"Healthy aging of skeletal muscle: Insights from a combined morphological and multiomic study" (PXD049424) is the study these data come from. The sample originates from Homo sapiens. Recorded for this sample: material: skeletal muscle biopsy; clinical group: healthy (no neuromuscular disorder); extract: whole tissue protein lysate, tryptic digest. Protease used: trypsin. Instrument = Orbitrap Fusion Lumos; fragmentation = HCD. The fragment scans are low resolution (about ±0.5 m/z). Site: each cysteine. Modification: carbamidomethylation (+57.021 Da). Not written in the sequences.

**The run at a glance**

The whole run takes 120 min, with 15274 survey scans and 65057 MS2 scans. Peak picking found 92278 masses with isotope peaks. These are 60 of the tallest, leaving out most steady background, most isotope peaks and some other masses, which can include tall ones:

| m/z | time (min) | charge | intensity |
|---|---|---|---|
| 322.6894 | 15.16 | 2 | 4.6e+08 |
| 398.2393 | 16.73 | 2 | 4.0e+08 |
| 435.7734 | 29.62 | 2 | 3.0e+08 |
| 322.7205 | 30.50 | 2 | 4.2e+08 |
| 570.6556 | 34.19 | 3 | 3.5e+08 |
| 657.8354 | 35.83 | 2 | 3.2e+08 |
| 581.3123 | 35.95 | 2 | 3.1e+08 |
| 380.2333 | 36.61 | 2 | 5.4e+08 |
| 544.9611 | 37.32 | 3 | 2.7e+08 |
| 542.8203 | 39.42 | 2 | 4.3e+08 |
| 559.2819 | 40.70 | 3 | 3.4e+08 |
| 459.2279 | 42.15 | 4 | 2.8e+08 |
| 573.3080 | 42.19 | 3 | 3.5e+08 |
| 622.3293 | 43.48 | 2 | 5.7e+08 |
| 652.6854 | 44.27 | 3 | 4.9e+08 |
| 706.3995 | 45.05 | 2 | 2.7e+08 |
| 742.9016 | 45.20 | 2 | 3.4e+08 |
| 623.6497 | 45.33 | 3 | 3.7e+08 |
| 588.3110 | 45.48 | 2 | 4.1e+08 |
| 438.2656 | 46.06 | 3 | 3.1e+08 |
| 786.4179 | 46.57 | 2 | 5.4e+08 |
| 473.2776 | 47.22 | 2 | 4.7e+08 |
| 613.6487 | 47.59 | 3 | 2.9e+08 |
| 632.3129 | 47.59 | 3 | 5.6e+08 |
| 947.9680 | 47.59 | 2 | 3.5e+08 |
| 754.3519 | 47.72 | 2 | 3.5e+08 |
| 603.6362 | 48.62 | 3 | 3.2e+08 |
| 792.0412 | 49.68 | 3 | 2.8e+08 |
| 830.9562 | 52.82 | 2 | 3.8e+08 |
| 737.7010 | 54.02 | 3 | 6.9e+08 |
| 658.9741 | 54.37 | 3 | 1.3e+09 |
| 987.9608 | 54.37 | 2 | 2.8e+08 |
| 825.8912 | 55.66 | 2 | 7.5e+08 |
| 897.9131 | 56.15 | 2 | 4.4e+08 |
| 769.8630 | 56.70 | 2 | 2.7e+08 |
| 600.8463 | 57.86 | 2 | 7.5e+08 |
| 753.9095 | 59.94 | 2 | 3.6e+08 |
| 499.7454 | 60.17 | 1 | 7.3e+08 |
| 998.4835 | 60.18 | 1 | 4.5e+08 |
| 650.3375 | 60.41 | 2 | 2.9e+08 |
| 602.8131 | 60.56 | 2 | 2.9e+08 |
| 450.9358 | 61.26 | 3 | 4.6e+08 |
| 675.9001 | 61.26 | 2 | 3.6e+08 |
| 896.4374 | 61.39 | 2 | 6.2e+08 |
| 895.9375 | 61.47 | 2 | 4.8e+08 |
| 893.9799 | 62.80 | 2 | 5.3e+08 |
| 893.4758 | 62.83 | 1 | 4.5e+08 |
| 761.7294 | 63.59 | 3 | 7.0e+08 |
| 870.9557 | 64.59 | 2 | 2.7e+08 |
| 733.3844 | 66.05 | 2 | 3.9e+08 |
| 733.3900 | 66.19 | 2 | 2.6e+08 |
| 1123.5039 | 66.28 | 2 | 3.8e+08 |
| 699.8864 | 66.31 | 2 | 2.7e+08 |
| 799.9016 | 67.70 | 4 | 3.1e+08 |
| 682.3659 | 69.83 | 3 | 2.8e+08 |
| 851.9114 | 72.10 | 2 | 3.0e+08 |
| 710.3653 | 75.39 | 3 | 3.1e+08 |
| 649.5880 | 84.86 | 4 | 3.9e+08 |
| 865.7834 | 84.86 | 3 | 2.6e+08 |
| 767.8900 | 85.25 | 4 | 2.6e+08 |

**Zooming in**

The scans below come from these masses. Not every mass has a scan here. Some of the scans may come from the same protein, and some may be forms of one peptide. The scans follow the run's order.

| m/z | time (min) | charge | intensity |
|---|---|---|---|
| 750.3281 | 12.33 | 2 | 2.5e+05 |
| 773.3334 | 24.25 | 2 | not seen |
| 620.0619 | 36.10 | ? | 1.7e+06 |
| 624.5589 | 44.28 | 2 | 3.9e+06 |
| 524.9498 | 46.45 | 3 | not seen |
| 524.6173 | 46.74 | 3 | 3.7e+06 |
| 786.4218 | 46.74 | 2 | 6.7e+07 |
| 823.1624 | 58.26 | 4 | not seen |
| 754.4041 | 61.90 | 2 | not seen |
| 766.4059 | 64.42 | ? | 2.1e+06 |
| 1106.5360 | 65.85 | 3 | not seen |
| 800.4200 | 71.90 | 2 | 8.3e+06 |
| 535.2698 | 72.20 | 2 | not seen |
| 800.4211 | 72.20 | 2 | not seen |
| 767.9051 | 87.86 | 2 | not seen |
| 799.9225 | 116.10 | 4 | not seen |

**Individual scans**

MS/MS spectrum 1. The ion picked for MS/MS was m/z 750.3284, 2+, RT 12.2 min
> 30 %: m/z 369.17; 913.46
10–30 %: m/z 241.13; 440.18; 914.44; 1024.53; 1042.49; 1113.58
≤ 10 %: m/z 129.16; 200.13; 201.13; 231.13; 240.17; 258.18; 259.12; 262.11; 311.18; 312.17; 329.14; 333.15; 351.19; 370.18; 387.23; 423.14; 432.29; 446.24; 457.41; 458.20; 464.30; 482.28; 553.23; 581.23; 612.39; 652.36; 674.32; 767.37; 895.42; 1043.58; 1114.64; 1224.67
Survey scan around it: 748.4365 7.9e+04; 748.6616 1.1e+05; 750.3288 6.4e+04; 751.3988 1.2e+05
Potential peptides:
* EEQAEPD[-18.0106]GTEVADK	0.35
* EEQAEPDGT[-18.0106]EVADK	0.30
* EEQAEPDGTE[-18.0106]VADK	0.20
Protein: Myosin-2 (MYH2, Q9UKX2) (or a close relative)
Fragment matches, taking the likeliest candidate:
* 262.11 = y2
* 333.15 = y3
* 432.29 = y4
* 913.46 = y9
* 457.41 = y9^2
* 1042.49 = y10
* 1113.58 = y11
* 259.12 = b2
* 387.23 = b3
* 458.20 = b4
* 129.16 = y1-H2O
* 351.19 = y7-H2O^2
* 895.42 = y9-H2O
* 1024.53 = y10-H2O
* 1224.67 = y12-NH3
* 612.39 = y12-H2O^2
* 241.13 = b2-H2O
* 369.17 = b3-H2O
* 440.18 = b4-H2O
* 231.13 = a2
* 914.44 = y9 M+1
* 1043.58 = y10 M+1
* 1114.64 = y11 M+1

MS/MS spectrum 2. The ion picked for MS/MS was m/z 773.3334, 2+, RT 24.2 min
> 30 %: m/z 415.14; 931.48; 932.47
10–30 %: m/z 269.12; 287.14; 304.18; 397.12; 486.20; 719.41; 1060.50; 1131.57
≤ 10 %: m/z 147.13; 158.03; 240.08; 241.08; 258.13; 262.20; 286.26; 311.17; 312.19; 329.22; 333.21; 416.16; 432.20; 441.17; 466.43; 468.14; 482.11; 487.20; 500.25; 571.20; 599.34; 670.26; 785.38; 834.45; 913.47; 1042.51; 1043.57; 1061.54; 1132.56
Potential peptides:
* [+27.9949]-EEQAEPDGTEVADK	0.85
Protein: Myosin-2 (MYH2, Q9UKX2) (or a close relative)
Fragment matches:
* 147.13 = y1
* 262.20 = y2
* 333.21 = y3
* 432.20 = y4
* 719.41 = y7
* 834.45 = y8
* 931.48 = y9
* 466.43 = y9^2
* 1060.50 = y10
* 1131.57 = y11
* 158.03 = b1
* 287.14 = b2
* 415.14 = b3
* 486.20 = b4
* 913.47 = y9-H2O
* 1042.51 = y10-H2O
* 269.12 = b2-H2O
* 397.12 = b3-H2O
* 468.14 = b4-H2O
* 416.16 = b3 M+1
* 487.20 = b4 M+1
* 932.47 = y9 M+1
* 1061.54 = y10 M+1
* 1132.56 = y11 M+1

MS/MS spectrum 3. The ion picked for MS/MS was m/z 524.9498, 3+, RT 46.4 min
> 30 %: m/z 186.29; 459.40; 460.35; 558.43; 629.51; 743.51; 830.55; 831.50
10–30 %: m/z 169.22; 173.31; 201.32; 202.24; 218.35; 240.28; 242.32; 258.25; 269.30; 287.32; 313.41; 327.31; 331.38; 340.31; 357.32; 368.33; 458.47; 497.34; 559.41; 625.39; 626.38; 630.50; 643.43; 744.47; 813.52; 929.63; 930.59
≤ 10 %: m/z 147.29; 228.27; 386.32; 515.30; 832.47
Potential peptides:
* GQTVEQVSNAVGALAK via the M+1 peak	0.75
* GQTVEQVSN[+0.9840]AVGALAK	0.10
Protein: Myosin-2 (MYH2, Q9UKX2)
Fragment matches, taking the likeliest candidate:
* 147.29 = y1
* 218.35 = y2
* 331.38 = y3
* 459.40 = y5
* 558.43 = y6
* 629.51 = y7
* 743.51 = y8
* 830.55 = y9
* 929.63 = y10
* 186.29 = b2
* 287.32 = b3
* 386.32 = b4
* 515.30 = b5
* 813.52 = y9-NH3
* 169.22 = b2-NH3
* 269.30 = b3-H2O
* 368.33 = b4-H2O
* 497.34 = b5-H2O
* 625.39 = b6-H2O
* 643.43 = b6 or y13^2
* 460.35 = y5 M+1
* 559.41 = y6 M+1
* 630.50 = y7 M+1
* 744.47 = y8 M+1
* 831.50 = y9 M+1
* 930.59 = y10 M+1

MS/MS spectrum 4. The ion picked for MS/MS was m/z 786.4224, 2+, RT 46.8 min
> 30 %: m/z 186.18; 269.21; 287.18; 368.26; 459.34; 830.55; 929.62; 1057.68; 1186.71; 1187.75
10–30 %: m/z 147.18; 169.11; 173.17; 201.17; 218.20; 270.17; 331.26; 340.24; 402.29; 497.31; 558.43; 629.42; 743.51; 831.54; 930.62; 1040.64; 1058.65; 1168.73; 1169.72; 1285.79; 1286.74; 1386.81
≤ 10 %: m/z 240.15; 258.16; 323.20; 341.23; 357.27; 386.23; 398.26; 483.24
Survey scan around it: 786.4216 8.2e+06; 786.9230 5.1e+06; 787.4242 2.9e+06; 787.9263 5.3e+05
Potential peptides:
* GQTVEQVSNAVGALAK	0.99
Protein: Myosin-2 (MYH2, Q9UKX2)
Fragment matches:
* 147.18 = y1
* 218.20 = y2
* 331.26 = y3
* 402.29 = y4
* 459.34 = y5
* 558.43 = y6
* 629.42 = y7
* 743.51 = y8
* 830.55 = y9
* 929.62 = y10
* 1057.68 = y11
* 1186.71 = y12
* 1285.79 = y13
* 1386.81 = y14
* 186.18 = b2
* 287.18 = b3
* 386.23 = b4
* 201.17 = y2-NH3
* 1040.64 = y11-NH3
* 1168.73 = y12-H2O
* 169.11 = b2-NH3
* 269.21 = b3-H2O
* 368.26 = b4-H2O
* 497.31 = b5-H2O
* 831.54 = y9 M+1
* 930.62 = y10 M+1
* 1058.65 = y11 M+1
* 1187.75 = y12 M+1
* 1286.74 = y13 M+1

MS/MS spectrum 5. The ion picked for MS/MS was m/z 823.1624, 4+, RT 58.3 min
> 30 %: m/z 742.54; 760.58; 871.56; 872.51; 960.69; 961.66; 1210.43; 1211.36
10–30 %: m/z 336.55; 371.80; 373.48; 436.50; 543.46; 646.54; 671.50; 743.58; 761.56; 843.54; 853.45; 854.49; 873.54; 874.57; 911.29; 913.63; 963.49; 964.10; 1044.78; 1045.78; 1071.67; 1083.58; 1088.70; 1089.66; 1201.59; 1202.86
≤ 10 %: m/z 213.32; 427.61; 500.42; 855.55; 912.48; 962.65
Potential peptides:
* QREEQAEPDGTEVADKAAYLQSLNSADLLK	0.90
Protein: Myosin-2 (MYH2, Q9UKX2) (or a close relative)
Fragment matches:
* 373.48 = y3
* 646.54 = y6
* 760.58 = y7
* 960.69 = y9
* 1088.70 = y10
* 1210.43 = y23^2
* 543.46 = b4
* 671.50 = b5
* 336.55 = b5^2
* 742.54 = b6
* 371.80 = b6^2
* 871.56 = b7
* 436.50 = b7^2
* 1083.58 = b9
* 963.49 = b18^2
* 1071.67 = y10-NH3
* 853.45 = b7-H2O
* 854.49 = b7-NH3
* 843.54 = a7
* 761.56 = y7 M+1
* 855.55 = b7-NH3 M+1
* 872.51 = b7 M+1
* 961.66 = y9 M+1
* 1089.66 = y10 M+1

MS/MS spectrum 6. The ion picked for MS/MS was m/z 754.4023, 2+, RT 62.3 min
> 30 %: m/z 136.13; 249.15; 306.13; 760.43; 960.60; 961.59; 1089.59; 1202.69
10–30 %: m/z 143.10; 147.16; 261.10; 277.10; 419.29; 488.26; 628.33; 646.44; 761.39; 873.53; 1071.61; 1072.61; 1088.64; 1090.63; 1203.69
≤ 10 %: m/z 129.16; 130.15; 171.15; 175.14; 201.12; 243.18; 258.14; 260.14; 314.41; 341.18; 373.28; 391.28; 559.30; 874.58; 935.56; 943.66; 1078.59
Relative to scan 5, the neutral mass is about 1781.83 Da lighter. Shared peaks include that scan's y3, y6, y7 and y9.
Potential peptides:
* AAYLQ[+0.9840]SLNSADLLK	0.55
* AAYLQSLN[+0.9840]SADLLK	0.40
Protein: Myosin-2 (MYH2, Q9UKX2) (or a close relative)
Fragment matches, taking the likeliest candidate:
* 147.16 = y1
* 260.14 = y2
* 373.28 = y3
* 488.26 = y4
* 559.30 = y5
* 646.44 = y6
* 760.43 = y7
* 873.53 = y8
* 960.60 = y9
* 1089.59 = y10
* 1202.69 = y11
* 143.10 = b2
* 306.13 = b3
* 419.29 = b4
* 129.16 = y1-H2O
* 243.18 = y2-NH3
* 628.33 = y6-H2O
* 943.66 = y9-NH3
* 1071.61 = y10-H2O
* 391.28 = a4
* 136.13 = imm Y
* 761.39 = y7 M+1
* 874.58 = y8 M+1
* 961.59 = y9 M+1
* 1090.63 = y10 M+1
* 1203.69 = y11 M+1

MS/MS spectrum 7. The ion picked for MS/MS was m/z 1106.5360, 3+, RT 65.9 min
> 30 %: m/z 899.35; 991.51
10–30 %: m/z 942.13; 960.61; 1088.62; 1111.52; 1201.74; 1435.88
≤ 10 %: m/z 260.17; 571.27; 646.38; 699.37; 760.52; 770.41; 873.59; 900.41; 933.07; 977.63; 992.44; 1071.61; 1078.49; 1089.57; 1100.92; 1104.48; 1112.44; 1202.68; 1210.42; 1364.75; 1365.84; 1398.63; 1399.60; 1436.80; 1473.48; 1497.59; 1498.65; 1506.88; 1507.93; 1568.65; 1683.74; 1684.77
Compared with scan 5, the neutral mass is about 27.97 Da heavier. Shared peaks include scan 5's y6, y7, y9, y10 and y23^2. Shifted by that mass: scan 5's b4 to 571.27, b5 to 699.37, b6 to 770.41, b7 to 899.35, b9 to 1111.52.
Potential peptides:
* [+27.9949]-QREEQAEPDGTEVADKAAYLQSLNSADLLK	0.85
Protein: Myosin-2 (MYH2, Q9UKX2) (or a close relative)
Fragment matches:
* 260.17 = y2
* 646.38 = y6
* 760.52 = y7
* 873.59 = y8
* 960.61 = y9
* 1088.62 = y10
* 1201.74 = y11
* 1364.75 = y12
* 1435.88 = y13
* 1506.88 = y14
* 1210.42 = y23^2
* 571.27 = b4
* 699.37 = b5
* 770.41 = b6
* 899.35 = b7
* 1111.52 = b9
* 1398.63 = b12
* 1497.59 = b13
* 1568.65 = b14
* 1683.74 = b15
* 942.13 = b17^2
* 977.63 = b18^2
* 1473.48 = b27^2
* 1071.61 = y10-NH3
* 933.07 = b17-H2O^2
* 1100.92 = prec-H2O^3
* 900.41 = b7 M+1
* 1089.57 = y10 M+1
* 1112.44 = b9 M+1
* 1202.68 = y11 M+1
* 1365.84 = y12 M+1
* 1399.60 = b12 M+1
* 1436.80 = y13 M+1
* 1498.65 = b13 M+1
* 1507.93 = y14 M+1
* 1684.77 = b15 M+1

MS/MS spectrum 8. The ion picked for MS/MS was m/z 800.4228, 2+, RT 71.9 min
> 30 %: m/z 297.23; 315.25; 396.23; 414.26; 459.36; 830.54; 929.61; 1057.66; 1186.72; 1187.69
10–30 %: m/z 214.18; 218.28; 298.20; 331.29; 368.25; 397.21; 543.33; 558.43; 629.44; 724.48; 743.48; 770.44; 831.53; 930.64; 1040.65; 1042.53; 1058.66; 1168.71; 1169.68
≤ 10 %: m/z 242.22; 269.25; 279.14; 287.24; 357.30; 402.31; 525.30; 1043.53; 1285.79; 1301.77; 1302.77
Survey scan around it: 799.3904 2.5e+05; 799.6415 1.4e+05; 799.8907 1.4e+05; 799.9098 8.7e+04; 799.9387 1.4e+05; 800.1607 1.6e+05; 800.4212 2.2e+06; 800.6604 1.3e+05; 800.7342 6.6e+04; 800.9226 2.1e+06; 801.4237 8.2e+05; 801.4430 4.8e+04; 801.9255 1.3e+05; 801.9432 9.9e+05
Against scan 4, the neutral mass is about 28.00 Da heavier. Shared peaks include that scan's y6, y7, y8, y9, y10, y11, y12 and y13. Shifted by that mass: scan 4's b2 to 214.18, b3 to 315.25, b4 to 414.26.
Potential peptides:
* [+27.9949]-GQTVEQVSNAVGALAK	0.85
Protein: Myosin-2 (MYH2, Q9UKX2)
Fragment matches:
* 218.28 = y2
* 331.29 = y3
* 402.31 = y4
* 459.36 = y5
* 558.43 = y6
* 629.44 = y7
* 743.48 = y8
* 830.54 = y9
* 929.61 = y10
* 1057.66 = y11
* 1186.72 = y12
* 1285.79 = y13
* 214.18 = b2
* 315.25 = b3
* 414.26 = b4
* 543.33 = b5
* 770.44 = b7
* 1042.53 = b10
* 1040.65 = y11-NH3
* 1168.71 = y12-H2O
* 1169.68 = y12-NH3
* 297.23 = b3-H2O
* 396.23 = b4-H2O
* 525.30 = b5-H2O
* 287.24 = a3
* 831.53 = y9 M+1
* 930.64 = y10 M+1
* 1043.53 = b10 M+1
* 1058.66 = y11 M+1
* 1187.69 = y12 M+1

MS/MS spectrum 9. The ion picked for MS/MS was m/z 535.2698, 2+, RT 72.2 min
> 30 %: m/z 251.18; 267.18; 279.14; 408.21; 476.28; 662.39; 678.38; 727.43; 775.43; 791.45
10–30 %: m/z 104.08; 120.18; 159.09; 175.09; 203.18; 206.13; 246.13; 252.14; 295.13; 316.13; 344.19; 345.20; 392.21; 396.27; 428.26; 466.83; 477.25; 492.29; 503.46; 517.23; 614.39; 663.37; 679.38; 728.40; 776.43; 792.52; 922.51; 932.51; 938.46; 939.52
Potential peptides:
* MFLWM[+15.9949]VAR	0.80
* M[+15.9949]FLWMVAR	0.20
Protein: Myosin-2 (MYH2, Q9UKX2)
Fragment matches, taking the likeliest candidate:
* 175.09 = y1
* 246.13 = y2
* 345.20 = y3
* 492.29 = y4
* 678.38 = y5
* 791.45 = y6
* 396.27 = y6^2
* 938.46 = y7
* 279.14 = b2
* 392.21 = b3
* 251.18 = a2
* 120.18 = imm F
* 159.09 = imm W
* 679.38 = y5 M+1
* 792.52 = y6 M+1
* 939.52 = y7 M+1

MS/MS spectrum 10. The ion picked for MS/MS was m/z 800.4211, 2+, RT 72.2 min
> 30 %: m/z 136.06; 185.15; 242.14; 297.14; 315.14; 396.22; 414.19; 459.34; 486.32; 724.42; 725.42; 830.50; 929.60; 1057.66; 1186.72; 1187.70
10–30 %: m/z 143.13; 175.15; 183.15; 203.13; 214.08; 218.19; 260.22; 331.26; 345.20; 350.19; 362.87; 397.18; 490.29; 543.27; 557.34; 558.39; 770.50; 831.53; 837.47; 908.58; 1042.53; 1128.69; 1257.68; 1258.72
Same precursor as scan 8 and at about the same time. The peaks in common include scan 8's y2, y3, y5, y6, y9, y10, y11 and y12.
Potential peptides:
* [+27.9949]-GQTVEQVSNAVGALAK	0.85
Protein: Myosin-2 (MYH2, Q9UKX2)
Fragment matches:
* 218.19 = y2
* 331.26 = y3
* 459.34 = y5
* 558.39 = y6
* 830.50 = y9
* 929.60 = y10
* 1057.66 = y11
* 1186.72 = y12
* 214.08 = b2
* 315.14 = b3
* 414.19 = b4
* 543.27 = b5
* 770.50 = b7
* 1042.53 = b10
* 297.14 = b3-H2O
* 396.22 = b4-H2O
* 831.53 = y9 M+1
* 1187.70 = y12 M+1

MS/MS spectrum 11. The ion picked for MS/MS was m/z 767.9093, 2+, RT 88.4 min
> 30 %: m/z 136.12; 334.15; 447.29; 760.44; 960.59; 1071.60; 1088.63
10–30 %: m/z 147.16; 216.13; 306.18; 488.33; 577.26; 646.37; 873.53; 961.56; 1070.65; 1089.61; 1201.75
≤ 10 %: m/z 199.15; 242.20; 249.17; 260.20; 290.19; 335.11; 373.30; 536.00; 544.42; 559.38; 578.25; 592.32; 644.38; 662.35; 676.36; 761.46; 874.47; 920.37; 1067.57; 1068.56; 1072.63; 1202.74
Against scan 7, this peptide measures about 1782.78 Da lighter. The peaks in common include scan 7's y2, y6, y7, y8, y9, y10 and y11.
Potential peptides:
* [+27.9949]-AAYLQSLNSADLLK	0.85
Protein: Myosin-2 (MYH2, Q9UKX2) (or a close relative)
Fragment matches:
* 147.16 = y1
* 260.20 = y2
* 373.30 = y3
* 488.33 = y4
* 559.38 = y5
* 646.37 = y6
* 760.44 = y7
* 873.53 = y8
* 960.59 = y9
* 1088.63 = y10
* 1201.75 = y11
* 334.15 = b3
* 447.29 = b4
* 662.35 = b6
* 242.20 = y2-H2O
* 1070.65 = y10-H2O
* 1071.60 = y10-NH3
* 536.00 = y10-H2O^2
* 592.32 = y11-H2O^2
* 644.38 = b6-H2O
* 306.18 = a3
* 136.12 = imm Y
* 761.46 = y7 M+1
* 874.47 = y8 M+1
* 961.56 = y9 M+1
* 1072.63 = y10-NH3 M+1
* 1089.61 = y10 M+1
* 1202.74 = y11 M+1

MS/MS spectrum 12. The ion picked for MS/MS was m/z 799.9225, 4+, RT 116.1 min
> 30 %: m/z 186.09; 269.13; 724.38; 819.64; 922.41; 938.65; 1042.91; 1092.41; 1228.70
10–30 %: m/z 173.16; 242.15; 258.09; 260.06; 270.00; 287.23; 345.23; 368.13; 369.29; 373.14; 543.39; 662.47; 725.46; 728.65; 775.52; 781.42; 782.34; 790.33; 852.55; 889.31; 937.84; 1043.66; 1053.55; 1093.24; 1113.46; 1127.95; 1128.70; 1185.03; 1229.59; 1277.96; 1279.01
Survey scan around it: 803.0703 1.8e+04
Potential peptides:
* GQTVEQVSNAVGALAKAVYEKMFLWMVAR	0.90
Protein: Myosin-2 (MYH2, Q9UKX2)
Fragment matches:
* 345.23 = y3
* 173.16 = y3^2
* 662.47 = y5
* 775.52 = y6
* 922.41 = y7
* 1053.55 = y8
* 1042.91 = y18^2
* 1092.41 = y19^2
* 728.65 = y19^3
* 1127.95 = y20^2
* 1185.03 = y21^2
* 790.33 = y21^3
* 1277.96 = y23^2
* 937.84 = y25^3
* 186.09 = b2
* 287.23 = b3
* 258.09 = b5^2
* 1113.46 = b11
* 269.13 = b3-H2O
* 368.13 = b4-H2O
* 369.29 = b4-NH3
* 724.38 = b7-H2O

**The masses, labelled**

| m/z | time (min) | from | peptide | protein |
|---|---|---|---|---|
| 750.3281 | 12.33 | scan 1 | EEQAEPD[-18.0106]GTEVADK (site uncertain) | MYH2 (or a close relative) |
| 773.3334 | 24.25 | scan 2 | [+27.9949]-EEQAEPDGTEVADK | MYH2 (or a close relative) |
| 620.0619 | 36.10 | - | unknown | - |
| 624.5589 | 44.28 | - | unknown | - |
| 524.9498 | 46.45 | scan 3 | GQTVEQVSNAVGALAK via the M+1 peak (modification uncertain) | MYH2 |
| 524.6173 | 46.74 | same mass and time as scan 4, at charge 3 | GQTVEQVSNAVGALAK | MYH2 |
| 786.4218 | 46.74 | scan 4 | GQTVEQVSNAVGALAK | MYH2 |
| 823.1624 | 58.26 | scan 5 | QREEQAEPDGTEVADKAAYLQSLNSADLLK | MYH2 (or a close relative) |
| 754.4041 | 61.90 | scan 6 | AAYLQ[+0.9840]SLNSADLLK (site uncertain) | MYH2 (or a close relative) |
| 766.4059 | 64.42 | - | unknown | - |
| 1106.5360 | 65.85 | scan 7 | [+27.9949]-QREEQAEPDGTEVADKAAYLQSLNSADLLK | MYH2 (or a close relative) |
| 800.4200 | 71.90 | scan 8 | [+27.9949]-GQTVEQVSNAVGALAK | MYH2 |
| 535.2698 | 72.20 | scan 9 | MFLWM[+15.9949]VAR (site uncertain) | MYH2 |
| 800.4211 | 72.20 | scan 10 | [+27.9949]-GQTVEQVSNAVGALAK | MYH2 |
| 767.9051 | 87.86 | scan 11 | [+27.9949]-AAYLQSLNSADLLK | MYH2 (or a close relative) |
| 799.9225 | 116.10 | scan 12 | GQTVEQVSNAVGALAKAVYEKMFLWMVAR | MYH2 |

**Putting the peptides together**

- Scans 1, 2, 3, 4, 5, 6, 7, 8, 9, 10, 11 and 12: 6 peptides of Myosin-2 (MYH2, Q9UKX2). These scans cover residues 371-400 and 417-445 of its 1941 residues. 3 of the peptides could also come from a close relative.